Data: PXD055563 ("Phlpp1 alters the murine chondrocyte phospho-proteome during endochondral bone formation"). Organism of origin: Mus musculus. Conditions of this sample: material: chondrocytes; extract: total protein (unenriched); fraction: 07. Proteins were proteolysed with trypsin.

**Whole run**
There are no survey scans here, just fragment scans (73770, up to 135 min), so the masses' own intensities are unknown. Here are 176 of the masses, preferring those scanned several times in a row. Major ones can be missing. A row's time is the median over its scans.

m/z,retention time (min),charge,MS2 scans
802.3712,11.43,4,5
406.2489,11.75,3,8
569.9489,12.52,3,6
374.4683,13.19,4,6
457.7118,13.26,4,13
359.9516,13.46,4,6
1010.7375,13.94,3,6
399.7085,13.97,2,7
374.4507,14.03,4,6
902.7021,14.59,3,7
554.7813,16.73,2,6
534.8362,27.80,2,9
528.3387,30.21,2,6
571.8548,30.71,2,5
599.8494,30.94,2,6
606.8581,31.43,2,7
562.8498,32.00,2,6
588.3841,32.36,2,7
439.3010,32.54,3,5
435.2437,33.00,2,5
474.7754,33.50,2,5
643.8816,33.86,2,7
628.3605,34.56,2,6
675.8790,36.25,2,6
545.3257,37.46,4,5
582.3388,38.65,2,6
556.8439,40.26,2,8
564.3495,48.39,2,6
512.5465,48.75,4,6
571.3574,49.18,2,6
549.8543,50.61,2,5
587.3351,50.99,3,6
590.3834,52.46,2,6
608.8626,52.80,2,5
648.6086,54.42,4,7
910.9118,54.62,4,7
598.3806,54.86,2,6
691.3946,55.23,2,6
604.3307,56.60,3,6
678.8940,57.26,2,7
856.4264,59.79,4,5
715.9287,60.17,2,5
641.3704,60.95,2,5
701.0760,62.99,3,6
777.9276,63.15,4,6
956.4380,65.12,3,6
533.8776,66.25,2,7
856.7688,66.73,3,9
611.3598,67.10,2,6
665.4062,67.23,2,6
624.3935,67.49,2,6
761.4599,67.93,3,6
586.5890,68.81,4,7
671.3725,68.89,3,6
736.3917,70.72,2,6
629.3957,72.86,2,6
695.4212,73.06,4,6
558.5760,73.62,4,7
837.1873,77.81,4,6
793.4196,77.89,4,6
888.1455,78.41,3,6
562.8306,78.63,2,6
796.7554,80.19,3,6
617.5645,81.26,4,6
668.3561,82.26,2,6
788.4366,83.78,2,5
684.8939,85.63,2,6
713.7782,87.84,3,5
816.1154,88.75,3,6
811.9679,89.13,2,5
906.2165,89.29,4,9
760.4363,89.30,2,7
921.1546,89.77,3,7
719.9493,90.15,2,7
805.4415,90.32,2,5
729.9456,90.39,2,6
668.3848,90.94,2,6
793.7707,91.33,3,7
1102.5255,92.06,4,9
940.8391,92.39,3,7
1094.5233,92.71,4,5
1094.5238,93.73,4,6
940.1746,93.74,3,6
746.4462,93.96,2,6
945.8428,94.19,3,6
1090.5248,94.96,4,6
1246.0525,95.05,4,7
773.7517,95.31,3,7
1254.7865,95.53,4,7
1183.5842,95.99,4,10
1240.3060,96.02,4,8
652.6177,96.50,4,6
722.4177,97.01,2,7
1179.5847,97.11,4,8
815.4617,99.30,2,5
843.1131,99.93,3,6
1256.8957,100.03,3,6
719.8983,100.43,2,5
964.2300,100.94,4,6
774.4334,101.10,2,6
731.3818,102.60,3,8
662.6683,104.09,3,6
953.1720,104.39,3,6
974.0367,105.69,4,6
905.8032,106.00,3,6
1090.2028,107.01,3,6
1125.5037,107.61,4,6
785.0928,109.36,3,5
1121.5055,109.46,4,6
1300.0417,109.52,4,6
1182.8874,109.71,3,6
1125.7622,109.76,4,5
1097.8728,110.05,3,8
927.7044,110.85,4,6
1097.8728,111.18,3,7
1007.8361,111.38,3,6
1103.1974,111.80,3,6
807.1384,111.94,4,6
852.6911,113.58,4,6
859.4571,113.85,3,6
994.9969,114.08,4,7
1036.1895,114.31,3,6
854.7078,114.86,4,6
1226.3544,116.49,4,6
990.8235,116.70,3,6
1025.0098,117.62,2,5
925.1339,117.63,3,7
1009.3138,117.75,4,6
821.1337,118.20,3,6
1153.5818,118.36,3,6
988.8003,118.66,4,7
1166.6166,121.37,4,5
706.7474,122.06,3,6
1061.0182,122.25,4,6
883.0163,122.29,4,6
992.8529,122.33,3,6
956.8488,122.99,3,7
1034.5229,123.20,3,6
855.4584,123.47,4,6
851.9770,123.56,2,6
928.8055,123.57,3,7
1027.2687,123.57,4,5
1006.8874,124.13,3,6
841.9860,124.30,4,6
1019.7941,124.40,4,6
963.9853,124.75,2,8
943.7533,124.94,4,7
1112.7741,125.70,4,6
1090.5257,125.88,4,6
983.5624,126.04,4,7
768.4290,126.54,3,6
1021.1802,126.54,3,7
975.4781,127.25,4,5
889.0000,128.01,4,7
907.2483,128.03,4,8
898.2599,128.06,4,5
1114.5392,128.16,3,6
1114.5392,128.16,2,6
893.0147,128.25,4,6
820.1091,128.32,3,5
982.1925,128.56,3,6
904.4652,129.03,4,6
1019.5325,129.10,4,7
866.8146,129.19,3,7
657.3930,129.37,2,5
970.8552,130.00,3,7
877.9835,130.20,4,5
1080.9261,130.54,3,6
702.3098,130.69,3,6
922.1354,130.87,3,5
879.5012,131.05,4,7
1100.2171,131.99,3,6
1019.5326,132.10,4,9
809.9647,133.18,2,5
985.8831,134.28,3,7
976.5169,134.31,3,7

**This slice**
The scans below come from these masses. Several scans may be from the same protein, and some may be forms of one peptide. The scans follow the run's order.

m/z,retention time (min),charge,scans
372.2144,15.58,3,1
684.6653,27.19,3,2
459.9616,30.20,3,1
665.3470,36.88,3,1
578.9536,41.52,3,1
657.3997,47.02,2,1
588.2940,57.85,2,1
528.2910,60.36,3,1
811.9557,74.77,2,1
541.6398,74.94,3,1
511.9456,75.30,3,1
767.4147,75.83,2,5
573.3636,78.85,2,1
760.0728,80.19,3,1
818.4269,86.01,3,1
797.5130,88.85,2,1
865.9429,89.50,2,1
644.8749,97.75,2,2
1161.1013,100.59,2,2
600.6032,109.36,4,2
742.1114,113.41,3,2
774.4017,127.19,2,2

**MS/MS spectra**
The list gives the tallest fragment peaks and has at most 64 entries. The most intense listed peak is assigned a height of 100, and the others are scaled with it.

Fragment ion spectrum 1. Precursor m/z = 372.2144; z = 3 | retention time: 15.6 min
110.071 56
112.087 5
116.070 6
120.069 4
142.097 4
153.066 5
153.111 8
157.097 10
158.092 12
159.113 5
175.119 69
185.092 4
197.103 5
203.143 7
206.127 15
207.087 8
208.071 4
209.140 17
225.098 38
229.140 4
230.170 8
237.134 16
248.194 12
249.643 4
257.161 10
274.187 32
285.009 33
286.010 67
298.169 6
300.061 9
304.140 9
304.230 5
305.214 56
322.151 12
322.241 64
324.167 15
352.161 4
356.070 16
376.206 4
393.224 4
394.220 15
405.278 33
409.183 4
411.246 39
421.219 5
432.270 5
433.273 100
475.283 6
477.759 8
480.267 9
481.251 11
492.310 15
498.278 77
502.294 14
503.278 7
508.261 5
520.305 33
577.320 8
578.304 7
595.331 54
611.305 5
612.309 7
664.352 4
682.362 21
Likeliest peptide: [TMTpro]-QSPSHVR
Assignment confidence: 0.99
Source protein: Hornerin (HRNR, Q86YZ3, Homo sapiens), a common contaminant
Fragment assignments:
110.071 56 immonium H
112.087 5 immonium R-17
116.070 6 unassigned
120.069 4 unassigned
142.097 4 unassigned
153.066 5 unassigned
153.111 8 unassigned
157.097 10 SP-28 internal
158.092 12 y1-17
159.113 5 unassigned
175.119 69 y1
185.092 4 SP internal
197.103 5 SH-28 internal
203.143 7 unassigned
206.127 15 y3^2
207.087 8 SH-18 internal
208.071 4 unassigned
209.140 17 HV-28 internal
225.098 38 SH internal
229.140 4 unassigned
230.170 8 unassigned
237.134 16 HV internal
248.194 12 unassigned
249.643 4 y4^2
257.161 10 y2-17
274.187 32 y2
285.009 33 unassigned
286.010 67 unassigned
298.169 6 y5^2
300.061 9 unassigned
304.140 9 PSH-18 internal
304.230 5 unassigned
305.214 56 whole tag
322.151 12 PSH internal
322.241 64 unassigned
324.167 15 SHV internal
352.161 4 unassigned
356.070 16 unassigned
376.206 4 unassigned
393.224 4 unassigned
394.220 15 y3-17
405.278 33 a1
409.183 4 SPSH internal
411.246 39 y3
421.219 5 PSHV internal
432.270 5 unassigned
433.273 100 b1
475.283 6 unassigned
477.759 8 unassigned
480.267 9 y4-18
481.251 11 y4-17
492.310 15 a2
498.278 77 y4
502.294 14 b2-18
503.278 7 b2-17
508.261 5 unassigned
520.305 33 b2
577.320 8 y5-18
578.304 7 y5-17
595.331 54 y5
611.305 5 unassigned
612.309 7 unassigned
664.352 4 y6-18
682.362 21 y6

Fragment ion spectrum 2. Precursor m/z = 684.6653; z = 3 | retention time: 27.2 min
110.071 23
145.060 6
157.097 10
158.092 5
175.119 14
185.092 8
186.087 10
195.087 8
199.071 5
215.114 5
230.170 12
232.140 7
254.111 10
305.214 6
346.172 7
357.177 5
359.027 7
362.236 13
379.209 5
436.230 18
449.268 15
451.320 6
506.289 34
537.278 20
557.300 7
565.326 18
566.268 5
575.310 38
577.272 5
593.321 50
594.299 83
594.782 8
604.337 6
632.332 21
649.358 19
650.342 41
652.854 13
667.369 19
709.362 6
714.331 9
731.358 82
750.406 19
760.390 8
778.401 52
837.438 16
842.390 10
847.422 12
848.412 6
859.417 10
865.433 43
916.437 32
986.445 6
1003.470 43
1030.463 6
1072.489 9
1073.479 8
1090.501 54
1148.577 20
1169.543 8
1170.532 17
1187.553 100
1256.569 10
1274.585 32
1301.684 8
Likeliest peptide: [TMTpro]-GSGSGQSPSSGQHGTGFGR
Assignment confidence: 0.99
Source protein: Hornerin (HRNR, Q86YZ3, Homo sapiens), a common contaminant
Fragment assignments:
110.071 23 immonium H
145.060 6 SG internal
157.097 10 SP-28 internal
158.092 5 y1-17
175.119 14 y1
185.092 8 SP internal
186.087 10 GQ internal
195.087 8 HG internal
199.071 5 unassigned
215.114 5 y2-17
230.170 12 unassigned
232.140 7 y2
254.111 10 unassigned
305.214 6 whole tag
346.172 7 unassigned
357.177 5 y7-18^2
359.027 7 unassigned
362.236 13 b1
379.209 5 y3
436.230 18 y4
449.268 15 b2
451.320 6 unassigned
506.289 34 b3
537.278 20 y5
557.300 7 unassigned
565.326 18 a4
566.268 5 unassigned
575.310 38 b4-18
577.272 5 y6-17
593.321 50 b4
594.299 83 y6
594.782 8 unassigned
604.337 6 unassigned
632.332 21 b5-18
649.358 19 unassigned
650.342 41 b5
652.854 13 unassigned
667.369 19 unassigned
709.362 6 unassigned
714.331 9 y7-17
731.358 82 y7
750.406 19 a6
760.390 8 b6-18
778.401 52 b6
837.438 16 a7
842.390 10 y8-17
847.422 12 b7-18
848.412 6 b7-17
859.417 10 y8
865.433 43 b7
916.437 32 y9
986.445 6 y10-17
1003.470 43 y10
1030.463 6 unassigned
1072.489 9 y11-18
1073.479 8 y11-17
1090.501 54 y11
1148.577 20 unassigned
1169.543 8 y12-18
1170.532 17 y12-17
1187.553 100 y12
1256.569 10 y13-18
1274.585 32 y13
1301.684 8 unassigned

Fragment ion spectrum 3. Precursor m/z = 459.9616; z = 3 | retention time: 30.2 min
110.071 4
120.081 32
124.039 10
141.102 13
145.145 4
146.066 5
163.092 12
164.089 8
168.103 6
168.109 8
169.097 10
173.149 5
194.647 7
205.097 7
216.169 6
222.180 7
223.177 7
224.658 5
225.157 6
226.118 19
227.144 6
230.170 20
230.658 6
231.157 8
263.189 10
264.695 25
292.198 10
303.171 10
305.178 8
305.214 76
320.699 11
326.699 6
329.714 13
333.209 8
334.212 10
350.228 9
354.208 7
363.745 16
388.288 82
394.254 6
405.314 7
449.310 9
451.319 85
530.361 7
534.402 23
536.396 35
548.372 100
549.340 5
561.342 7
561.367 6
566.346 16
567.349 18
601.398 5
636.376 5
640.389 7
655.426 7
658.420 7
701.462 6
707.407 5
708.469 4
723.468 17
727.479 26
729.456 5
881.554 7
Likeliest peptide: K[TMTpro]PAGATPK[TMTpro]
Assignment confidence: 0.85
Source protein: Histone H1.5 (H1-5, P43276)
Fragment assignments:
110.071 4 unassigned
120.081 32 unassigned
124.039 10 unassigned
141.102 13 unassigned
145.145 4 unassigned
146.066 5 unassigned
163.092 12 unassigned
164.089 8 unassigned
168.103 6 unassigned
168.109 8 unassigned
169.097 10 unassigned
173.149 5 unassigned
194.647 7 unassigned
205.097 7 unassigned
216.169 6 unassigned
222.180 7 unassigned
223.177 7 unassigned
224.658 5 unassigned
225.157 6 unassigned
226.118 19 PAG internal
227.144 6 unassigned
230.170 20 unassigned
230.658 6 unassigned
231.157 8 unassigned
263.189 10 unassigned
264.695 25 unassigned
292.198 10 b3-18^2
303.171 10 unassigned
305.178 8 unassigned
305.214 76 whole tag
320.699 11 unassigned
326.699 6 unassigned
329.714 13 b4^2
333.209 8 unassigned
334.212 10 unassigned
350.228 9 unassigned
354.208 7 unassigned
363.745 16 unassigned
388.288 82 unassigned
394.254 6 unassigned
405.314 7 a1
449.310 9 unassigned
451.319 85 y1
530.361 7 b2
534.402 23 unassigned
536.396 35 unassigned
548.372 100 y2
549.340 5 unassigned
561.342 7 unassigned
561.367 6 unassigned
566.346 16 unassigned
567.349 18 unassigned
601.398 5 b3
636.376 5 unassigned
640.389 7 unassigned
655.426 7 unassigned
658.420 7 b4
701.462 6 a5
707.407 5 unassigned
708.469 4 unassigned
723.468 17 unassigned
727.479 26 unassigned
729.456 5 b5
881.554 7 unassigned

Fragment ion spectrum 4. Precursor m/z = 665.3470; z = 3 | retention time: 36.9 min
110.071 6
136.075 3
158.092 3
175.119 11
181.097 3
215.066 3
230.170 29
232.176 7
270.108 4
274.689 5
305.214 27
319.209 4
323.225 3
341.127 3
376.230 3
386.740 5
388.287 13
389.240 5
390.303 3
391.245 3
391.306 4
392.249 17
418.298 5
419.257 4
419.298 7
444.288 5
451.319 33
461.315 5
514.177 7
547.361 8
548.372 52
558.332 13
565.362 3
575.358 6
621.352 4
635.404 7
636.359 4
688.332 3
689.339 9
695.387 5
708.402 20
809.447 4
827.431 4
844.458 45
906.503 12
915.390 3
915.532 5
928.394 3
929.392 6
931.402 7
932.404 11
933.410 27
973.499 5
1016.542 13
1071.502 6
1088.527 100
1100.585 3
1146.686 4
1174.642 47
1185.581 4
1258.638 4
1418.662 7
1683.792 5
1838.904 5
Likeliest peptide: [TMTpro]-RNPGDEDPTC[Carbamidomethyl]PK[TMTpro]
Assignment confidence: 0.99
Source protein: CIP7 (2010204K13Rik, Q9JM45)
Fragment assignments:
110.071 6 unassigned
136.075 3 unassigned
158.092 3 unassigned
175.119 11 unassigned
181.097 3 unassigned
215.066 3 unassigned
230.170 29 unassigned
232.176 7 unassigned
270.108 4 PGD internal
274.689 5 y2^2
305.214 27 whole tag
319.209 4 unassigned
323.225 3 unassigned
341.127 3 unassigned
376.230 3 unassigned
386.740 5 unassigned
388.287 13 unassigned
389.240 5 unassigned
390.303 3 unassigned
391.245 3 unassigned
391.306 4 unassigned
392.249 17 unassigned
418.298 5 unassigned
419.257 4 unassigned
419.298 7 unassigned
444.288 5 unassigned
451.319 33 y1
461.315 5 b1
514.177 7 PGDED internal
547.361 8 a2
548.372 52 y2
558.332 13 b2-17
565.362 3 unassigned
575.358 6 b2
621.352 4 unassigned
635.404 7 unassigned
636.359 4 unassigned
688.332 3 unassigned
689.339 9 unassigned
695.387 5 unassigned
708.402 20 y3
809.447 4 y4
827.431 4 b5-17
844.458 45 b5
906.503 12 y5
915.390 3 unassigned
915.532 5 unassigned
928.394 3 unassigned
929.392 6 unassigned
931.402 7 unassigned
932.404 11 unassigned
933.410 27 unassigned
973.499 5 b6
1016.542 13 unassigned
1071.502 6 b7-17
1088.527 100 b7
1100.585 3 unassigned
1146.686 4 unassigned
1174.642 47 unassigned
1185.581 4 b8
1258.638 4 unassigned
1418.662 7 unassigned
1683.792 5 unassigned
1838.904 5 unassigned

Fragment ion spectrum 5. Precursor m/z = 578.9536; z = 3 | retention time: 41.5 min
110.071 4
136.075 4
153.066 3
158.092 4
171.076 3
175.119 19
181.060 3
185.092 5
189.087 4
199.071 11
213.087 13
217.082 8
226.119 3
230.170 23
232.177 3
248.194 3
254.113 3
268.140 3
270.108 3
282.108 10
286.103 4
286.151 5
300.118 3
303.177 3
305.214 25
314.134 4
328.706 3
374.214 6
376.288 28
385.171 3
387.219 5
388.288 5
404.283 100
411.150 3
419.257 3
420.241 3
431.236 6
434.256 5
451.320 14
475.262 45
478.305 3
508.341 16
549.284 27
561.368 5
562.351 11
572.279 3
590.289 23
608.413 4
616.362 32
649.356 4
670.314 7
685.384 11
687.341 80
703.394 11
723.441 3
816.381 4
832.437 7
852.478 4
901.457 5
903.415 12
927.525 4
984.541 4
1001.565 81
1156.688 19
Likeliest peptide: [TMTpro]-VPDSESEPDTAQR
Assignment confidence: 0.99
Source protein: Ribosomal RNA processing protein 1 homolog B (Rrp1b, Q91YK2)
Fragment assignments:
110.071 4 unassigned
136.075 4 unassigned
153.066 3 unassigned
158.092 4 y1-17
171.076 3 unassigned
175.119 19 y1
181.060 3 unassigned
185.092 5 PD-28 internal
189.087 4 SE-28 internal
199.071 11 SE-18 internal
213.087 13 PD internal
217.082 8 SE internal
226.119 3 unassigned
230.170 23 unassigned
232.177 3 unassigned
248.194 3 unassigned
254.113 3 unassigned
268.140 3 unassigned
270.108 3 unassigned
282.108 10 PDS-18 internal
286.103 4 unassigned
286.151 5 y2-17
300.118 3 PDS internal
303.177 3 y2
305.214 25 whole tag
314.134 4 SEP internal
328.706 3 unassigned
374.214 6 y3
376.288 28 a1
385.171 3 PDTA internal
387.219 5 unassigned
388.288 5 unassigned
404.283 100 b1
411.150 3 unassigned
419.257 3 unassigned
420.241 3 unassigned
431.236 6 unassigned
434.256 5 unassigned
451.320 14 unassigned
475.262 45 y4
478.305 3 unassigned
508.341 16 unassigned
549.284 27 unassigned
561.368 5 unassigned
562.351 11 unassigned
572.279 3 y5-18
590.289 23 y5
608.413 4 unassigned
616.362 32 b3
649.356 4 unassigned
670.314 7 y6-17
685.384 11 b4-18
687.341 80 y6
703.394 11 b4
723.441 3 unassigned
816.381 4 y7
832.437 7 b5
852.478 4 unassigned
901.457 5 b6-18
903.415 12 y8
927.525 4 unassigned
984.541 4 unassigned
1001.565 81 unassigned
1156.688 19 unassigned

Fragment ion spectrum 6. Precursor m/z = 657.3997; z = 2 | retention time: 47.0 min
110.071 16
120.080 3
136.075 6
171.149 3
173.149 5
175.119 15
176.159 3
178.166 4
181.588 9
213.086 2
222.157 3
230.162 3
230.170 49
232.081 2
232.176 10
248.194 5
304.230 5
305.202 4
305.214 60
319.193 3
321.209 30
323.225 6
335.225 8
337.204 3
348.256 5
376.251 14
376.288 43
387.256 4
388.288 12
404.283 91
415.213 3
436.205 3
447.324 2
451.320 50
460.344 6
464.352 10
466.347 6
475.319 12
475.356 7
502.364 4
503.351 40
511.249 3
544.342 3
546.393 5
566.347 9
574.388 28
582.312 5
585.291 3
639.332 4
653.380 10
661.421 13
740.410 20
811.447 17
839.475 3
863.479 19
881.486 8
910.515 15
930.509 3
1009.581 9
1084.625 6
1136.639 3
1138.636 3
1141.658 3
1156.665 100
Likeliest peptide: [TMTpro]-VVASSDK[TMTpro]
Assignment confidence: 0.99
Source protein: Histone lysine acetyltransferase CREBBP (Crebbp, P45481)
Fragment assignments:
110.071 16 unassigned
120.080 3 unassigned
136.075 6 unassigned
171.149 3 unassigned
173.149 5 unassigned
175.119 15 unassigned
176.159 3 unassigned
178.166 4 unassigned
181.588 9 unassigned
213.086 2 unassigned
222.157 3 unassigned
230.162 3 unassigned
230.170 49 unassigned
232.081 2 unassigned
232.176 10 unassigned
248.194 5 unassigned
304.230 5 unassigned
305.202 4 unassigned
305.214 60 whole tag
319.193 3 unassigned
321.209 30 unassigned
323.225 6 unassigned
335.225 8 unassigned
337.204 3 unassigned
348.256 5 unassigned
376.251 14 unassigned
376.288 43 a1
387.256 4 unassigned
388.288 12 unassigned
404.283 91 b1
415.213 3 unassigned
436.205 3 unassigned
447.324 2 unassigned
451.320 50 y1
460.344 6 unassigned
464.352 10 unassigned
466.347 6 unassigned
475.319 12 unassigned
475.356 7 a2
502.364 4 unassigned
503.351 40 b2
511.249 3 unassigned
544.342 3 unassigned
546.393 5 a3
566.347 9 y2
574.388 28 b3
582.312 5 unassigned
585.291 3 unassigned
639.332 4 unassigned
653.380 10 y3
661.421 13 b4
740.410 20 y4
811.447 17 y5
839.475 3 unassigned
863.479 19 b6
881.486 8 unassigned
910.515 15 y6
930.509 3 unassigned
1009.581 9 unassigned
1084.625 6 unassigned
1136.639 3 unassigned
1138.636 3 unassigned
1141.658 3 unassigned
1156.665 100 unassigned

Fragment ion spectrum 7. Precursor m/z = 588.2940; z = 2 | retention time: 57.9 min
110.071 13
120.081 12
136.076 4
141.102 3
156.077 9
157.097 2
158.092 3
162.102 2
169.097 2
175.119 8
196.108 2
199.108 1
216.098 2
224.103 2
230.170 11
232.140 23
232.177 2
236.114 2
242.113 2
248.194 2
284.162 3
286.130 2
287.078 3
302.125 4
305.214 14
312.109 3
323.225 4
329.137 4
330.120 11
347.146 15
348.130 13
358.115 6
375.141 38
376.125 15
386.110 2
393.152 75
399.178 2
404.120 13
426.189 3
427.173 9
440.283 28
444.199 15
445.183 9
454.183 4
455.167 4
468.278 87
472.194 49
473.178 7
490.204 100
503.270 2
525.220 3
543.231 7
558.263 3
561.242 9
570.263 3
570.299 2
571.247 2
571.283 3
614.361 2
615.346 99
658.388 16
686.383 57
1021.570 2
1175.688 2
Likeliest peptide: none found

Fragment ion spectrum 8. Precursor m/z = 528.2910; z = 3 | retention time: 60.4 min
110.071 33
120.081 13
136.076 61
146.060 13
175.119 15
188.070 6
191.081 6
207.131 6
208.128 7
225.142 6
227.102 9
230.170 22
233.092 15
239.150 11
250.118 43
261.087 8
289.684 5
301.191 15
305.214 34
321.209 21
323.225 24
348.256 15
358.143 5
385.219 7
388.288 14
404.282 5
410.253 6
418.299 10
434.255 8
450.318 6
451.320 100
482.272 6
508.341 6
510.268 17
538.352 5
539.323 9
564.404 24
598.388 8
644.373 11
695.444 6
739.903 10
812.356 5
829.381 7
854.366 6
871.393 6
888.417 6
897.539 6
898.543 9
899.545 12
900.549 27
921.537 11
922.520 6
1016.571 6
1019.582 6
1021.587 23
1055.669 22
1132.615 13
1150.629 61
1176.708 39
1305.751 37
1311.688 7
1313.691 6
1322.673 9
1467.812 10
Likeliest peptide: NYEVRPEMLK[TMTpro]
Assignment confidence: 0.99
Source protein: Nucleolar complex protein 3 homolog (Noc3l, Q8VI84)
Fragment assignments:
110.071 33 unassigned
120.081 13 unassigned
136.076 61 immonium Y
146.060 13 unassigned
175.119 15 unassigned
188.070 6 unassigned
191.081 6 unassigned
207.131 6 unassigned
208.128 7 unassigned
225.142 6 unassigned
227.102 9 unassigned
230.170 22 unassigned
233.092 15 unassigned
239.150 11 unassigned
250.118 43 a2
261.087 8 b2-17
289.684 5 unassigned
301.191 15 unassigned
305.214 34 whole tag
321.209 21 unassigned
323.225 24 unassigned
348.256 15 unassigned
358.143 5 PEM internal
385.219 7 EVR internal
388.288 14 unassigned
404.282 5 unassigned
410.253 6 unassigned
418.299 10 unassigned
434.255 8 unassigned
450.318 6 unassigned
451.320 100 y1
482.272 6 EVRP internal
508.341 6 unassigned
510.268 17 unassigned
538.352 5 unassigned
539.323 9 y6^2
564.404 24 y2
598.388 8 unassigned
644.373 11 y8-18^2
695.444 6 y3
739.903 10 unassigned
812.356 5 unassigned
829.381 7 unassigned
854.366 6 unassigned
871.393 6 b7-17
888.417 6 b7
897.539 6 unassigned
898.543 9 unassigned
899.545 12 unassigned
900.549 27 unassigned
921.537 11 y5
922.520 6 unassigned
1016.571 6 unassigned
1019.582 6 unassigned
1021.587 23 unassigned
1055.669 22 unassigned
1132.615 13 unassigned
1150.629 61 unassigned
1176.708 39 y7
1305.751 37 y8
1311.688 7 unassigned
1313.691 6 unassigned
1322.673 9 unassigned
1467.812 10 unassigned

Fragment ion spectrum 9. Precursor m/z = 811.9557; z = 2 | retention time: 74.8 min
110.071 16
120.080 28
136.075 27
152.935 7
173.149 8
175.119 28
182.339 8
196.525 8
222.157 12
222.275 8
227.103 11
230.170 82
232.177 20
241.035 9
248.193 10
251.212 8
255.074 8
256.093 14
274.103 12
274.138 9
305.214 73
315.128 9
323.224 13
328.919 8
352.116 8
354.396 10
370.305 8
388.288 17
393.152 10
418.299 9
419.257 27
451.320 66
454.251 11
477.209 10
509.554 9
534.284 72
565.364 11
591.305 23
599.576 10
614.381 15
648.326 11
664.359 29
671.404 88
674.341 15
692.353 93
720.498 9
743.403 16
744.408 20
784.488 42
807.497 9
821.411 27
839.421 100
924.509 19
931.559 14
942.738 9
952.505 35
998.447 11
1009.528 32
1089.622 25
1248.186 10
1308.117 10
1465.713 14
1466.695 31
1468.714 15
Likeliest peptide: [TMTpro]-NDGTFIGYK[TMTpro]
Assignment confidence: 0.99
Source protein: RAC-alpha serine/threonine-protein kinase (Akt1, P31750)
Fragment assignments:
110.071 16 unassigned
120.080 28 immonium F
136.075 27 immonium Y
152.935 7 unassigned
173.149 8 unassigned
175.119 28 unassigned
182.339 8 unassigned
196.525 8 unassigned
222.157 12 unassigned
222.275 8 unassigned
227.103 11 unassigned
230.170 82 unassigned
232.177 20 unassigned
241.035 9 unassigned
248.193 10 unassigned
251.212 8 unassigned
255.074 8 unassigned
256.093 14 DGT-18 internal
274.103 12 DGT internal
274.138 9 unassigned
305.214 73 whole tag
315.128 9 unassigned
323.224 13 unassigned
328.919 8 unassigned
352.116 8 unassigned
354.396 10 unassigned
370.305 8 unassigned
388.288 17 unassigned
393.152 10 unassigned
418.299 9 unassigned
419.257 27 b1
451.320 66 y1
454.251 11 unassigned
477.209 10 unassigned
509.554 9 unassigned
534.284 72 b2
565.364 11 unassigned
591.305 23 b3
599.576 10 unassigned
614.381 15 y2
648.326 11 unassigned
664.359 29 a4
671.404 88 y3
674.341 15 b4-18
692.353 93 b4
720.498 9 unassigned
743.403 16 unassigned
744.408 20 unassigned
784.488 42 y4
807.497 9 unassigned
821.411 27 b5-18
839.421 100 b5
924.509 19 a6
931.559 14 y5
942.738 9 unassigned
952.505 35 b6
998.447 11 unassigned
1009.528 32 b7
1089.622 25 y7
1248.186 10 unassigned
1308.117 10 unassigned
1465.713 14 unassigned
1466.695 31 unassigned
1468.714 15 unassigned

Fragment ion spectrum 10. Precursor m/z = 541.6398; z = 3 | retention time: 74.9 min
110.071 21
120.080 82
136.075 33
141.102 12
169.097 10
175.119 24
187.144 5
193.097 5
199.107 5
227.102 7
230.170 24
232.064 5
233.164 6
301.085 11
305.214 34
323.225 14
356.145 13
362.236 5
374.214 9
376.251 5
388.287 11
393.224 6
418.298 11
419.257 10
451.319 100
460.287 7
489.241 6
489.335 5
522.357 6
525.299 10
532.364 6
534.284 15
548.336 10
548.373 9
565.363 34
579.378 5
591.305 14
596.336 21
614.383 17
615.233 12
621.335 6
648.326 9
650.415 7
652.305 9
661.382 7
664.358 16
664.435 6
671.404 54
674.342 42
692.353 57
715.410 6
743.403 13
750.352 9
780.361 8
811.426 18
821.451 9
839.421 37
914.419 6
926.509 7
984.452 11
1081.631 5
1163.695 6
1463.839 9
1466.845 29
Same neutral mass as scan 9, in a different charge state and at about the same time. Recurring here: that scan's b1, b2, b3, b4, b5, y1, y2 and y3.
Likeliest peptide: [TMTpro]-NDGTFIGYK[TMTpro]
Assignment confidence: 0.99
Source protein: RAC-alpha serine/threonine-protein kinase (Akt1, P31750)
Fragment assignments:
110.071 21 unassigned
120.080 82 immonium F
136.075 33 immonium Y
141.102 12 unassigned
169.097 10 unassigned
175.119 24 unassigned
187.144 5 unassigned
193.097 5 unassigned
199.107 5 unassigned
227.102 7 unassigned
230.170 24 unassigned
232.064 5 unassigned
233.164 6 unassigned
301.085 11 unassigned
305.214 34 whole tag
323.225 14 unassigned
356.145 13 unassigned
362.236 5 unassigned
374.214 9 unassigned
376.251 5 unassigned
388.287 11 unassigned
393.224 6 unassigned
418.298 11 unassigned
419.257 10 b1
451.319 100 y1
460.287 7 unassigned
489.241 6 unassigned
489.335 5 unassigned
522.357 6 unassigned
525.299 10 unassigned
532.364 6 unassigned
534.284 15 b2
548.336 10 unassigned
548.373 9 unassigned
565.363 34 unassigned
579.378 5 unassigned
591.305 14 b3
596.336 21 unassigned
614.383 17 y2
615.233 12 unassigned
621.335 6 unassigned
648.326 9 unassigned
650.415 7 unassigned
652.305 9 unassigned
661.382 7 unassigned
664.358 16 a4
664.435 6 unassigned
671.404 54 y3
674.342 42 b4-18
692.353 57 b4
715.410 6 unassigned
743.403 13 unassigned
750.352 9 unassigned
780.361 8 unassigned
811.426 18 a5
821.451 9 unassigned
839.421 37 b5
914.419 6 unassigned
926.509 7 unassigned
984.452 11 unassigned
1081.631 5 unassigned
1163.695 6 unassigned
1463.839 9 unassigned
1466.845 29 unassigned

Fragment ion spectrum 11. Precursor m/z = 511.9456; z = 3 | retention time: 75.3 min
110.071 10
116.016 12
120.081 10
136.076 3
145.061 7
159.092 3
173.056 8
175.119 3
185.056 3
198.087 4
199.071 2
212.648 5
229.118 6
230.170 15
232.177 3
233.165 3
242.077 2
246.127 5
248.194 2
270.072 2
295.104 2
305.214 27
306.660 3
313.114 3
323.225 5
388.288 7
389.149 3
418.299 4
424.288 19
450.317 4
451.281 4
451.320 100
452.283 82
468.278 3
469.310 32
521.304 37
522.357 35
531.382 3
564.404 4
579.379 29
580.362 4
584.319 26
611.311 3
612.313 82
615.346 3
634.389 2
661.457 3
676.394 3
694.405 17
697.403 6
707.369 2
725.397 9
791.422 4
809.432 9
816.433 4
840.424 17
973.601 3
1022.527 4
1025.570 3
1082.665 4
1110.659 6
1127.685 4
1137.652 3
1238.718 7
Likeliest peptide: [TMTpro]-FC[Carbamidomethyl]LDN[Deamidated]GAK[TMTpro]
Assignment confidence: 0.99
Source protein: Phosphoglycerate kinase 1 (Pgk1, P09411)
Fragment assignments:
110.071 10 unassigned
116.016 12 unassigned
120.081 10 immonium F
136.076 3 unassigned
145.061 7 N[Deamidated]G-28 internal
159.092 3 unassigned
173.056 8 N[Deamidated]G internal
175.119 3 unassigned
185.056 3 unassigned
198.087 4 unassigned
199.071 2 unassigned
212.648 5 unassigned
229.118 6 LD internal
230.170 15 unassigned
232.177 3 unassigned
233.165 3 unassigned
242.077 2 unassigned
246.127 5 unassigned
248.194 2 unassigned
270.072 2 unassigned
295.104 2 unassigned
305.214 27 whole tag
306.660 3 unassigned
313.114 3 unassigned
323.225 5 unassigned
388.288 7 unassigned
389.149 3 C[Carbamidomethyl]LD internal
418.299 4 unassigned
424.288 19 a1
450.317 4 unassigned
451.281 4 unassigned
451.320 100 y1
452.283 82 b1
468.278 3 unassigned
469.310 32 unassigned
521.304 37 unassigned
522.357 35 y2
531.382 3 unassigned
564.404 4 unassigned
579.379 29 y3
580.362 4 unassigned
584.319 26 a2
611.311 3 unassigned
612.313 82 b2
615.346 3 unassigned
634.389 2 unassigned
661.457 3 unassigned
676.394 3 y4-18
694.405 17 y4
697.403 6 a3
707.369 2 unassigned
725.397 9 b3
791.422 4 y5-18
809.432 9 y5
816.433 4 unassigned
840.424 17 b4
973.601 3 unassigned
1022.527 4 unassigned
1025.570 3 unassigned
1082.665 4 unassigned
1110.659 6 unassigned
1127.685 4 unassigned
1137.652 3 unassigned
1238.718 7 unassigned

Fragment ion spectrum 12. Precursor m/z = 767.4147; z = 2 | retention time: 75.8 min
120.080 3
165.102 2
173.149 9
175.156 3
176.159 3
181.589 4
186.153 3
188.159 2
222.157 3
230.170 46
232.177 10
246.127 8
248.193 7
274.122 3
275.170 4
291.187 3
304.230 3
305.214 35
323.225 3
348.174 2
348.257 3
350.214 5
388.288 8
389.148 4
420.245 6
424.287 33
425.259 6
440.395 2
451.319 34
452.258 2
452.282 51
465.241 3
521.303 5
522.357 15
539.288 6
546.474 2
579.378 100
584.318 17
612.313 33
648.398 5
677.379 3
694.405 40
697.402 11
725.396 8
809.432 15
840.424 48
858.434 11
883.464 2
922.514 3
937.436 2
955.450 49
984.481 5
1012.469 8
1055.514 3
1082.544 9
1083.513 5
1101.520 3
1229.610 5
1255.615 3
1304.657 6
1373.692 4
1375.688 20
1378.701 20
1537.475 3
The same neutral mass as scan 11, at another charge. Recurring here: scan 11's b2, b3, b4, y1, y2, y3, y4 and y5.
Likeliest peptide: [TMTpro]-FC[Carbamidomethyl]LDN[Deamidated]GAK[TMTpro]
Assignment confidence: 0.99
Source protein: Phosphoglycerate kinase 1 (Pgk1, P09411)
Fragment assignments:
120.080 3 immonium F
165.102 2 unassigned
173.149 9 unassigned
175.156 3 unassigned
176.159 3 unassigned
181.589 4 unassigned
186.153 3 unassigned
188.159 2 unassigned
222.157 3 unassigned
230.170 46 unassigned
232.177 10 unassigned
246.127 8 C[Carbamidomethyl]L-28 internal
248.193 7 unassigned
274.122 3 C[Carbamidomethyl]L internal
275.170 4 unassigned
291.187 3 unassigned
304.230 3 unassigned
305.214 35 whole tag
323.225 3 unassigned
348.174 2 unassigned
348.257 3 unassigned
350.214 5 unassigned
388.288 8 unassigned
389.148 4 C[Carbamidomethyl]LD internal
420.245 6 unassigned
424.287 33 a1
425.259 6 unassigned
440.395 2 unassigned
451.319 34 y1
452.258 2 unassigned
452.282 51 b1
465.241 3 unassigned
521.303 5 unassigned
522.357 15 y2
539.288 6 unassigned
546.474 2 unassigned
579.378 100 y3
584.318 17 a2
612.313 33 b2
648.398 5 unassigned
677.379 3 y4-17
694.405 40 y4
697.402 11 a3
725.396 8 b3
809.432 15 y5
840.424 48 b4
858.434 11 unassigned
883.464 2 unassigned
922.514 3 y6
937.436 2 b5-18
955.450 49 b5
984.481 5 a6
1012.469 8 b6
1055.514 3 a7
1082.544 9 y7
1083.513 5 b7
1101.520 3 unassigned
1229.610 5 unassigned
1255.615 3 unassigned
1304.657 6 unassigned
1373.692 4 unassigned
1375.688 20 unassigned
1378.701 20 unassigned
1537.475 3 unassigned

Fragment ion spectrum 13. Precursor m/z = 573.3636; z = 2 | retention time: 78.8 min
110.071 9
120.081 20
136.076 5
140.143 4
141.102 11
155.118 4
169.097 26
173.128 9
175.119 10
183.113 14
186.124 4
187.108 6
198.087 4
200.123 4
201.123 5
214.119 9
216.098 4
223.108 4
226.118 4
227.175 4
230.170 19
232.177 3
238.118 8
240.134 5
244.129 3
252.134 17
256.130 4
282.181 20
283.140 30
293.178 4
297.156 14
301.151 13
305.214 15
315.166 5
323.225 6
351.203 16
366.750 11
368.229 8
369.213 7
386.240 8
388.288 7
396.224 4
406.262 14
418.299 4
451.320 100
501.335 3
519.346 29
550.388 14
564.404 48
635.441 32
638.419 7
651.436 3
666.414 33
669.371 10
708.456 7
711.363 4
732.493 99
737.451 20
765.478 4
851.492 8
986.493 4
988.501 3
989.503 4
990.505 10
Likeliest peptide: GGVSLPALK[TMTpro]
Assignment confidence: 0.99
Source protein: Histone H1.5 (H1-5, P43276)
Fragment assignments:
110.071 9 unassigned
120.081 20 unassigned
136.076 5 unassigned
140.143 4 unassigned
141.102 11 PA-28 internal
155.118 4 unassigned
169.097 26 PA internal
173.128 9 SL-28 internal
175.119 10 unassigned
183.113 14 SL-18 internal
186.124 4 a3
187.108 6 VS internal
198.087 4 unassigned
200.123 4 unassigned
201.123 5 SL internal
214.119 9 b3
216.098 4 unassigned
223.108 4 unassigned
226.118 4 GVS-18 internal
227.175 4 unassigned
230.170 19 unassigned
232.177 3 unassigned
238.118 8 unassigned
240.134 5 unassigned
244.129 3 GVS internal
252.134 17 unassigned
256.130 4 unassigned
282.181 20 LPA internal
283.140 30 b4-18
293.178 4 unassigned
297.156 14 unassigned
301.151 13 b4
305.214 15 whole tag
315.166 5 unassigned
323.225 6 unassigned
351.203 16 unassigned
366.750 11 y4^2
368.229 8 unassigned
369.213 7 SLPA internal
386.240 8 unassigned
388.288 7 unassigned
396.224 4 b5-18
406.262 14 unassigned
418.299 4 unassigned
451.320 100 y1
501.335 3 unassigned
519.346 29 unassigned
550.388 14 unassigned
564.404 48 y2
635.441 32 y3
638.419 7 unassigned
651.436 3 unassigned
666.414 33 unassigned
669.371 10 unassigned
708.456 7 unassigned
711.363 4 unassigned
732.493 99 y4
737.451 20 unassigned
765.478 4 unassigned
851.492 8 unassigned
986.493 4 unassigned
988.501 3 unassigned
989.503 4 unassigned
990.505 10 unassigned

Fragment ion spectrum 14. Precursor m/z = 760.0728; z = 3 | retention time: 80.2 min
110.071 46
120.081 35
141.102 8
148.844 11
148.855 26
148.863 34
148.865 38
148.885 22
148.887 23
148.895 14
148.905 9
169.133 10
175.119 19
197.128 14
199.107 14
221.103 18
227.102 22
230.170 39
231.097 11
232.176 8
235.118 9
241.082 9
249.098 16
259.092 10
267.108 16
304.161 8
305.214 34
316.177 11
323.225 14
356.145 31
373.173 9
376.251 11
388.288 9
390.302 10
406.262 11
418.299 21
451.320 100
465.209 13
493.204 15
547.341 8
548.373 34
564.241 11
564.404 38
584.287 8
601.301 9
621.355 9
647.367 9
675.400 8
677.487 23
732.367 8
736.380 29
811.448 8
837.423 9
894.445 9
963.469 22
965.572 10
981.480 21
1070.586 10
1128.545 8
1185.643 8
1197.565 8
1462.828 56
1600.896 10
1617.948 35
Likeliest peptide: [TMTpro]-TQSDTGSFSQEELLK[TMTpro]
Assignment confidence: 0.99
Source protein: Ribosomal RNA processing protein 1 homolog B (Rrp1b, Q91YK2)
Fragment assignments:
110.071 46 unassigned
120.081 35 immonium F
141.102 8 unassigned
148.844 11 unassigned
148.855 26 unassigned
148.863 34 unassigned
148.865 38 unassigned
148.885 22 unassigned
148.887 23 unassigned
148.895 14 unassigned
148.905 9 unassigned
169.133 10 unassigned
175.119 19 unassigned
197.128 14 unassigned
199.107 14 unassigned
221.103 18 unassigned
227.102 22 unassigned
230.170 39 unassigned
231.097 11 unassigned
232.176 8 unassigned
235.118 9 unassigned
241.082 9 unassigned
249.098 16 unassigned
259.092 10 unassigned
267.108 16 unassigned
304.161 8 unassigned
305.214 34 whole tag
316.177 11 unassigned
323.225 14 unassigned
356.145 31 unassigned
373.173 9 unassigned
376.251 11 unassigned
388.288 9 unassigned
390.302 10 unassigned
406.262 11 b1
418.299 21 unassigned
451.320 100 y1
465.209 13 unassigned
493.204 15 unassigned
547.341 8 unassigned
548.373 34 unassigned
564.241 11 unassigned
564.404 38 y2
584.287 8 unassigned
601.301 9 unassigned
621.355 9 b3
647.367 9 unassigned
675.400 8 unassigned
677.487 23 y3
732.367 8 unassigned
736.380 29 b4
811.448 8 unassigned
837.423 9 b5
894.445 9 b6
963.469 22 b7-18
965.572 10 unassigned
981.480 21 b7
1070.586 10 unassigned
1128.545 8 b8
1185.643 8 unassigned
1197.565 8 b9-18
1462.828 56 unassigned
1600.896 10 unassigned
1617.948 35 unassigned

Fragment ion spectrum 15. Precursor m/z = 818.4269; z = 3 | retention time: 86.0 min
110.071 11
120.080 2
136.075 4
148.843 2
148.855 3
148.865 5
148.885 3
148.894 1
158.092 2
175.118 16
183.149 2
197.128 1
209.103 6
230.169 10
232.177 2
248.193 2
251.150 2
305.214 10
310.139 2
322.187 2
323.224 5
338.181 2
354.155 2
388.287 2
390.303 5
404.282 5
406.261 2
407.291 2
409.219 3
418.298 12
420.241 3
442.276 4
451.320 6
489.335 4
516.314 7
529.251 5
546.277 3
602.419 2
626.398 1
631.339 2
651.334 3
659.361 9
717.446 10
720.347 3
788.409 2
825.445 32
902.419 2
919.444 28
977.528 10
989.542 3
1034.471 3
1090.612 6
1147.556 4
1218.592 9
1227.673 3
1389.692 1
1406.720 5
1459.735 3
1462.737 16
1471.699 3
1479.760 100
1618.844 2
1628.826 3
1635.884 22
Likeliest peptide: [TMTpro]-DGENVMMK[TMTpro]DPPDLLDR
Assignment confidence: 0.90
Source protein: Spermatid perinuclear RNA-binding protein (Strbp, Q91WM1)
Fragment assignments:
110.071 11 unassigned
120.080 2 unassigned
136.075 4 unassigned
148.843 2 unassigned
148.855 3 unassigned
148.865 5 unassigned
148.885 3 unassigned
148.894 1 unassigned
158.092 2 y1-17
175.118 16 y1
183.149 2 unassigned
197.128 1 unassigned
209.103 6 unassigned
230.169 10 unassigned
232.177 2 unassigned
248.193 2 unassigned
251.150 2 unassigned
305.214 10 whole tag
310.139 2 unassigned
322.187 2 unassigned
323.224 5 unassigned
338.181 2 unassigned
354.155 2 unassigned
388.287 2 unassigned
390.303 5 unassigned
404.282 5 unassigned
406.261 2 unassigned
407.291 2 unassigned
409.219 3 unassigned
418.298 12 unassigned
420.241 3 b1
442.276 4 unassigned
451.320 6 unassigned
489.335 4 unassigned
516.314 7 y4
529.251 5 unassigned
546.277 3 unassigned
602.419 2 unassigned
626.398 1 unassigned
631.339 2 y5
651.334 3 unassigned
659.361 9 unassigned
717.446 10 unassigned
720.347 3 b4
788.409 2 unassigned
825.445 32 y7
902.419 2 unassigned
919.444 28 unassigned
977.528 10 unassigned
989.542 3 unassigned
1034.471 3 unassigned
1090.612 6 unassigned
1147.556 4 unassigned
1218.592 9 unassigned
1227.673 3 unassigned
1389.692 1 unassigned
1406.720 5 unassigned
1459.735 3 unassigned
1462.737 16 unassigned
1471.699 3 unassigned
1479.760 100 unassigned
1618.844 2 unassigned
1628.826 3 b9
1635.884 22 unassigned
Probably co-isolated: [TMTpro]-LALDMEIHAYR/2 at m/z 818.45, with y2 338.181, y3 409.219, b2 489.335, y4 546.277, b3 602.419, y5 659.361, b4 717.446, y6 788.409, y7 919.444, b6 977.528, y8 1034.471, b7 1090.612, y9 1147.556, y10 1218.592, b8 1227.673

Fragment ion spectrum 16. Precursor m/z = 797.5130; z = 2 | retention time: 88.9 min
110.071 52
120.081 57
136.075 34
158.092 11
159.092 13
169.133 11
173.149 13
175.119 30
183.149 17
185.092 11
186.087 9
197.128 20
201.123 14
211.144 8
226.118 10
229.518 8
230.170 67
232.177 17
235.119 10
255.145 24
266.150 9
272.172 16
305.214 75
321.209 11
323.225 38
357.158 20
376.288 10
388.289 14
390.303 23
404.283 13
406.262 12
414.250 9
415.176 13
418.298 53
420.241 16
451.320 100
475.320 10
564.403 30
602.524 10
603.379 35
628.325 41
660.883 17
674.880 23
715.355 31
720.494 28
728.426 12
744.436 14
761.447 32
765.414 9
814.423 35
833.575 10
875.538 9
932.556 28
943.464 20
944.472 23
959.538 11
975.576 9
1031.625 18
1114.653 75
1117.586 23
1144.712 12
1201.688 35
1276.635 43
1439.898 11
Likeliest peptide: [TMTpro]-LGQASLGVIK[TMTpro]
Assignment confidence: 0.85
Source protein: Nucleolar complex protein 3 homolog (Noc3l, Q8VI84)
Fragment assignments:
110.071 52 unassigned
120.081 57 unassigned
136.075 34 unassigned
158.092 11 unassigned
159.092 13 unassigned
169.133 11 unassigned
173.149 13 unassigned
175.119 30 unassigned
183.149 17 unassigned
185.092 11 unassigned
186.087 9 unassigned
197.128 20 unassigned
201.123 14 unassigned
211.144 8 unassigned
226.118 10 unassigned
229.518 8 unassigned
230.170 67 unassigned
232.177 17 unassigned
235.119 10 unassigned
255.145 24 unassigned
266.150 9 unassigned
272.172 16 unassigned
305.214 75 whole tag
321.209 11 unassigned
323.225 38 unassigned
357.158 20 unassigned
376.288 10 unassigned
388.289 14 unassigned
390.303 23 a1
404.283 13 unassigned
406.262 12 unassigned
414.250 9 unassigned
415.176 13 unassigned
418.298 53 b1
420.241 16 unassigned
451.320 100 y1
475.320 10 b2
564.403 30 y2
602.524 10 unassigned
603.379 35 b3
628.325 41 unassigned
660.883 17 unassigned
674.880 23 unassigned
715.355 31 unassigned
720.494 28 y4
728.426 12 unassigned
744.436 14 unassigned
761.447 32 b5
765.414 9 unassigned
814.423 35 unassigned
833.575 10 y5
875.538 9 unassigned
932.556 28 unassigned
943.464 20 unassigned
944.472 23 unassigned
959.538 11 unassigned
975.576 9 unassigned
1031.625 18 unassigned
1114.653 75 unassigned
1117.586 23 unassigned
1144.712 12 unassigned
1201.688 35 unassigned
1276.635 43 unassigned
1439.898 11 unassigned

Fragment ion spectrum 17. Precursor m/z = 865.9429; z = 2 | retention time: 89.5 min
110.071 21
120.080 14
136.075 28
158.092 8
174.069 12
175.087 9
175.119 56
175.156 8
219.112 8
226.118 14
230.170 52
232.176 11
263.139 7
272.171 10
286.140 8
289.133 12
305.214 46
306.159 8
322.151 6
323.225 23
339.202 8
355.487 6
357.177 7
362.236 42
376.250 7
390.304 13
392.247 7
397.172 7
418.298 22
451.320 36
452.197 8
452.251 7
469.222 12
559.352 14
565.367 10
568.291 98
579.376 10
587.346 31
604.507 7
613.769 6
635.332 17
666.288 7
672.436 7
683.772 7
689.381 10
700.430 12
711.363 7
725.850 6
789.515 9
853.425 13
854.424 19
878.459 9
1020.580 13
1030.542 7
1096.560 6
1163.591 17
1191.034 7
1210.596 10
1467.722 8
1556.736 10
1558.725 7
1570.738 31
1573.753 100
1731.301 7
Likeliest peptide: no peptide assigned

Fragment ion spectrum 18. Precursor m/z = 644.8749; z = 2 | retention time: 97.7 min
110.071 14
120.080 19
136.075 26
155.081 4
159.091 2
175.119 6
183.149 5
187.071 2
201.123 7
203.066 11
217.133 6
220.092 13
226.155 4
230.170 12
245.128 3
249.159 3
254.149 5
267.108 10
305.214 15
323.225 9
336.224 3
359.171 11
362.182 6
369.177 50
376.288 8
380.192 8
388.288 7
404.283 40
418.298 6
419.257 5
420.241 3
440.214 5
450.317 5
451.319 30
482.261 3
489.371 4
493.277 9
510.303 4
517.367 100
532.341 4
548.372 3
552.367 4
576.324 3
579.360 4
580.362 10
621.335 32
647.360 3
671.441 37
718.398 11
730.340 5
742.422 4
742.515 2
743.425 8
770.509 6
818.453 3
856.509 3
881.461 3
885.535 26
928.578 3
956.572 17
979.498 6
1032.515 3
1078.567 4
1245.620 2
Likeliest peptide: [TMTpro]-VLPGVDALSN
Assignment confidence: 0.99
Source protein: Phosphoglycerate kinase 1 (Pgk1, P09411)
Fragment assignments:
110.071 14 unassigned
120.080 19 unassigned
136.075 26 unassigned
155.081 4 unassigned
159.091 2 unassigned
175.119 6 unassigned
183.149 5 unassigned
187.071 2 unassigned
201.123 7 unassigned
203.066 11 y2-17
217.133 6 unassigned
220.092 13 y2
226.155 4 unassigned
230.170 12 unassigned
245.128 3 unassigned
249.159 3 unassigned
254.149 5 PGV internal
267.108 10 unassigned
305.214 15 whole tag
323.225 9 unassigned
336.224 3 unassigned
359.171 11 unassigned
362.182 6 unassigned
369.177 50 PGVD internal
376.288 8 a1
380.192 8 unassigned
388.288 7 unassigned
404.283 40 b1
418.298 6 unassigned
419.257 5 unassigned
420.241 3 unassigned
440.214 5 PGVDA internal
450.317 5 unassigned
451.319 30 unassigned
482.261 3 unassigned
489.371 4 a2
493.277 9 unassigned
510.303 4 unassigned
517.367 100 b2
532.341 4 unassigned
548.372 3 unassigned
552.367 4 unassigned
576.324 3 unassigned
579.360 4 unassigned
580.362 10 unassigned
621.335 32 unassigned
647.360 3 unassigned
671.441 37 b4
718.398 11 unassigned
730.340 5 unassigned
742.422 4 unassigned
742.515 2 a5
743.425 8 unassigned
770.509 6 b5
818.453 3 unassigned
856.509 3 unassigned
881.461 3 unassigned
885.535 26 b6
928.578 3 a7
956.572 17 b7
979.498 6 unassigned
1032.515 3 unassigned
1078.567 4 unassigned
1245.620 2 unassigned

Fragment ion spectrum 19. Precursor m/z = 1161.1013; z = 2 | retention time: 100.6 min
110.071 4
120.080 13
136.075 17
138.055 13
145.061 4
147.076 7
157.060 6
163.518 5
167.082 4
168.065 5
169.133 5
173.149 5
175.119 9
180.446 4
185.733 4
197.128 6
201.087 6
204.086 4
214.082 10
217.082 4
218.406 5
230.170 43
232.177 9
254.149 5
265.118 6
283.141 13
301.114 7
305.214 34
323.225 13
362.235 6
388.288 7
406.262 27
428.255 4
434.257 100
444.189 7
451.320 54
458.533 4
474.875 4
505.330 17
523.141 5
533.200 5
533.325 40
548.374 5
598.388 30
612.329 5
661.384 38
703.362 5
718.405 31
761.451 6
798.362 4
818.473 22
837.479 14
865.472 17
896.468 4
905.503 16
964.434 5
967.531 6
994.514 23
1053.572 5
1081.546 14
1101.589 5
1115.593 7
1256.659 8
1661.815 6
Likeliest peptide: [TMTpro]-EVQGFESSTFSGYFK[TMTpro]
Assignment confidence: 0.99
Source protein: Gelsolin (Gsn, P13020)
Fragment assignments:
110.071 4 unassigned
120.080 13 immonium F
136.075 17 immonium Y
138.055 13 unassigned
145.061 4 SG internal
147.076 7 unassigned
157.060 6 unassigned
163.518 5 unassigned
167.082 4 unassigned
168.065 5 unassigned
169.133 5 unassigned
173.149 5 unassigned
175.119 9 unassigned
180.446 4 unassigned
185.733 4 unassigned
197.128 6 unassigned
201.087 6 unassigned
204.086 4 unassigned
214.082 10 unassigned
217.082 4 ES internal
218.406 5 unassigned
230.170 43 unassigned
232.177 9 unassigned
254.149 5 unassigned
265.118 6 unassigned
283.141 13 unassigned
301.114 7 unassigned
305.214 34 whole tag
323.225 13 unassigned
362.235 6 unassigned
388.288 7 unassigned
406.262 27 a1
428.255 4 unassigned
434.257 100 b1
444.189 7 unassigned
451.320 54 y1
458.533 4 unassigned
474.875 4 unassigned
505.330 17 a2
523.141 5 unassigned
533.200 5 unassigned
533.325 40 b2
548.374 5 unassigned
598.388 30 y2
612.329 5 unassigned
661.384 38 b3
703.362 5 unassigned
718.405 31 b4
761.451 6 y3
798.362 4 unassigned
818.473 22 y4
837.479 14 a5
865.472 17 b5
896.468 4 unassigned
905.503 16 y5
964.434 5 unassigned
967.531 6 unassigned
994.514 23 b6
1053.572 5 unassigned
1081.546 14 b7
1101.589 5 unassigned
1115.593 7 unassigned
1256.659 8 unassigned
1661.815 6 unassigned

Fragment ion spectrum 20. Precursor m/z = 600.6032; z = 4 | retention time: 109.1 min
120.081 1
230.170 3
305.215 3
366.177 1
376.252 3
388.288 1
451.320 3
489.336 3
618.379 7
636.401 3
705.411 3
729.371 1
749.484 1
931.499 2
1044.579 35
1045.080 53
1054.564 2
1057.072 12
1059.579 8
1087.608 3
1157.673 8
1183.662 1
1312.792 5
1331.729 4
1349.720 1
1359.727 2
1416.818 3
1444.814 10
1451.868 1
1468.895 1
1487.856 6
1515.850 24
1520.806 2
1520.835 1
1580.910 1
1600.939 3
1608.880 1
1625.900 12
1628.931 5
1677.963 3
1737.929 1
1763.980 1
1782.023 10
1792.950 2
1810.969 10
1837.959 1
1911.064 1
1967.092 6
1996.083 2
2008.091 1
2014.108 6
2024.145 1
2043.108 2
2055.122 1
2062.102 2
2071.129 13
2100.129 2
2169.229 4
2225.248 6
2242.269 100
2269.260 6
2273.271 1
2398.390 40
Likeliest peptide: no confident match

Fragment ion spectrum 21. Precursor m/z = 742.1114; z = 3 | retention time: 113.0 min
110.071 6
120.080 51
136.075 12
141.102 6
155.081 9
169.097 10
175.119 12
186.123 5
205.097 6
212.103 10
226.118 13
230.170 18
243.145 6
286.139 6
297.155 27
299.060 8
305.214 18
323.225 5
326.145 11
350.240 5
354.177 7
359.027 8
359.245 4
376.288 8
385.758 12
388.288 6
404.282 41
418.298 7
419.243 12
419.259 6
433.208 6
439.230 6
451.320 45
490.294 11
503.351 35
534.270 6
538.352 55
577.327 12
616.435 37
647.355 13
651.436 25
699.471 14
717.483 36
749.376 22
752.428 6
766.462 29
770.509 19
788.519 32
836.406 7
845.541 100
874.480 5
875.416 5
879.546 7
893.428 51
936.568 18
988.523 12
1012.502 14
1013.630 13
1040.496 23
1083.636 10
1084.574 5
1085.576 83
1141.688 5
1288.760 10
Likeliest peptide: [TMTpro]-VVLTAGPAQFGLDLSK[TMTpro]
Assignment confidence: 0.99
Source protein: ER degradation-enhancing alpha-mannosidase-like protein 3 (Edem3, Q2HXL6)
Fragment assignments:
110.071 6 unassigned
120.080 51 immonium F
136.075 12 unassigned
141.102 6 PA-28 internal
155.081 9 GP internal
169.097 10 PA internal
175.119 12 unassigned
186.123 5 unassigned
205.097 6 FG internal
212.103 10 unassigned
226.118 13 AGP internal
230.170 18 unassigned
243.145 6 unassigned
286.139 6 GLD internal
297.155 27 PAQ internal
299.060 8 unassigned
305.214 18 whole tag
323.225 5 unassigned
326.145 11 unassigned
350.240 5 unassigned
354.177 7 GPAQ internal
359.027 8 unassigned
359.245 4 unassigned
376.288 8 a1
385.758 12 unassigned
388.288 6 unassigned
404.282 41 b1
418.298 7 unassigned
419.243 12 unassigned
419.259 6 unassigned
433.208 6 FGLD internal
439.230 6 unassigned
451.320 45 y1
490.294 11 unassigned
503.351 35 b2
534.270 6 unassigned
538.352 55 y2
577.327 12 unassigned
616.435 37 b3
647.355 13 unassigned
651.436 25 y3
699.471 14 b4-18
717.483 36 b4
749.376 22 unassigned
752.428 6 unassigned
766.462 29 y4
770.509 19 b5-18
788.519 32 b5
836.406 7 unassigned
845.541 100 b6
874.480 5 unassigned
875.416 5 unassigned
879.546 7 y5
893.428 51 unassigned
936.568 18 y6
988.523 12 unassigned
1012.502 14 unassigned
1013.630 13 b8
1040.496 23 unassigned
1083.636 10 y7
1084.574 5 unassigned
1085.576 83 unassigned
1141.688 5 b9
1288.760 10 b10

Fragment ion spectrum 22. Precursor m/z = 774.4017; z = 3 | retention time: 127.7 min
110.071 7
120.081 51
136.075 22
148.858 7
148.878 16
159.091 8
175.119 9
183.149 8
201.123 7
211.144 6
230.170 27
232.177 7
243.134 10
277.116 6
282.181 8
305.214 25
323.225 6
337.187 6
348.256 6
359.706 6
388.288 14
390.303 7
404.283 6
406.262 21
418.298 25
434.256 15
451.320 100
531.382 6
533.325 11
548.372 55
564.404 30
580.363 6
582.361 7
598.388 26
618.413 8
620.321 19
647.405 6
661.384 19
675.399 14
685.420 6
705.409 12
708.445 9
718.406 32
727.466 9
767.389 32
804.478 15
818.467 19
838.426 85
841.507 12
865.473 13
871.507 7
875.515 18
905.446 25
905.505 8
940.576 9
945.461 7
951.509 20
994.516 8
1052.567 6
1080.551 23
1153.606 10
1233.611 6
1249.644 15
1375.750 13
Same neutral mass as scan 19, in a different charge state, but 27 min later. Shared peaks include scan 19's b3, b4, b5, b6, y1, y2, y4 and y5.
Likeliest peptide: [TMTpro]-EVQGFESSTFSGYFK[TMTpro]
Assignment confidence: 0.99
Source protein: Gelsolin (Gsn, P13020)
Fragment assignments:
110.071 7 unassigned
120.081 51 immonium F
136.075 22 immonium Y
148.858 7 unassigned
148.878 16 unassigned
159.091 8 unassigned
175.119 9 unassigned
183.149 8 unassigned
201.123 7 unassigned
211.144 6 unassigned
230.170 27 unassigned
232.177 7 unassigned
243.134 10 unassigned
277.116 6 unassigned
282.181 8 unassigned
305.214 25 whole tag
323.225 6 unassigned
337.187 6 unassigned
348.256 6 unassigned
359.706 6 unassigned
388.288 14 unassigned
390.303 7 unassigned
404.283 6 unassigned
406.262 21 a1
418.298 25 unassigned
434.256 15 b1
451.320 100 y1
531.382 6 unassigned
533.325 11 b2
548.372 55 unassigned
564.404 30 unassigned
580.363 6 unassigned
582.361 7 unassigned
598.388 26 y2
618.413 8 unassigned
620.321 19 unassigned
647.405 6 unassigned
661.384 19 b3
675.399 14 unassigned
685.420 6 unassigned
705.409 12 unassigned
708.445 9 unassigned
718.406 32 b4
727.466 9 unassigned
767.389 32 unassigned
804.478 15 unassigned
818.467 19 y4
838.426 85 unassigned
841.507 12 unassigned
865.473 13 b5
871.507 7 unassigned
875.515 18 unassigned
905.446 25 unassigned
905.505 8 y5
940.576 9 unassigned
945.461 7 unassigned
951.509 20 unassigned
994.516 8 b6
1052.567 6 y6
1080.551 23 unassigned
1153.606 10 unassigned
1233.611 6 unassigned
1249.644 15 unassigned
1375.750 13 unassigned

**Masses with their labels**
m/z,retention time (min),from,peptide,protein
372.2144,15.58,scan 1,[TMTpro]-QSPSHVR,"HRNR of Homo sapiens, a contaminant"
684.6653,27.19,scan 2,[TMTpro]-GSGSGQSPSSGQHGTGFGR,"HRNR of Homo sapiens, a contaminant"
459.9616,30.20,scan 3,K[TMTpro]PAGATPK[TMTpro],H1-5
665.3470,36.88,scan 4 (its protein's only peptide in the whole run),[TMTpro]-RNPGDEDPTC[Carbamidomethyl]PK[TMTpro],CIP7 (Q9JM45) (rests on one peptide)
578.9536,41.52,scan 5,[TMTpro]-VPDSESEPDTAQR,Rrp1b
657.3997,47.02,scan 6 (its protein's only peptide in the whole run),[TMTpro]-VVASSDK[TMTpro],Crebbp (rests on one peptide)
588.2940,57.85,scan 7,unknown,-
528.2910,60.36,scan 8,NYEVRPEMLK[TMTpro],Noc3l
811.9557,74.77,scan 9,[TMTpro]-NDGTFIGYK[TMTpro],Akt1
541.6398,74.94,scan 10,[TMTpro]-NDGTFIGYK[TMTpro],Akt1
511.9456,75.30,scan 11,[TMTpro]-FC[Carbamidomethyl]LDN[Deamidated]GAK[TMTpro],Pgk1
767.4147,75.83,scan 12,[TMTpro]-FC[Carbamidomethyl]LDN[Deamidated]GAK[TMTpro],Pgk1
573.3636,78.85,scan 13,GGVSLPALK[TMTpro],H1-5
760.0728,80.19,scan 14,[TMTpro]-TQSDTGSFSQEELLK[TMTpro],Rrp1b
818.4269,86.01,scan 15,[TMTpro]-DGENVMMK[TMTpro]DPPDLLDR,Strbp
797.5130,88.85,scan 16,[TMTpro]-LGQASLGVIK[TMTpro],Noc3l
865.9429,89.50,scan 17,unknown,-
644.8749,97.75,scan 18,[TMTpro]-VLPGVDALSN,Pgk1
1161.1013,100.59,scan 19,[TMTpro]-EVQGFESSTFSGYFK[TMTpro],Gsn
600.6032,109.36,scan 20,unknown,-
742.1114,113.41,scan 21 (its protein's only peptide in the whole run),[TMTpro]-VVLTAGPAQFGLDLSK[TMTpro],Edem3 (rests on one peptide)
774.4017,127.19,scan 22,[TMTpro]-EVQGFESSTFSGYFK[TMTpro],Gsn

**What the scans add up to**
- Scans 1 and 2: 2 peptides of Hornerin (HRNR, Q86YZ3, Homo sapiens), a common contaminant. These scans cover residues 305-311 and 430-448 of its 2850 residues.
- Scans 3 and 13: 2 peptides of Histone H1.5 (H1-5, P43276). These scans cover residues 55-63 and 130-137 of its 223 residues.
- Scans 5 and 14: 2 peptides of Ribosomal RNA processing protein 1 homolog B (Rrp1b, Q91YK2). These scans cover residues 39-53 and 402-414 of its 724 residues.
- Scans 8 and 16: 2 peptides of Nucleolar complex protein 3 homolog (Noc3l, Q8VI84). These scans cover residues 393-402 and 412-421 of its 807 residues.
- Scans 11, 12 and 18: 2 peptides of Phosphoglycerate kinase 1 (Pgk1, P09411). These scans cover residues 49-56 and 407-416 of its 417 residues.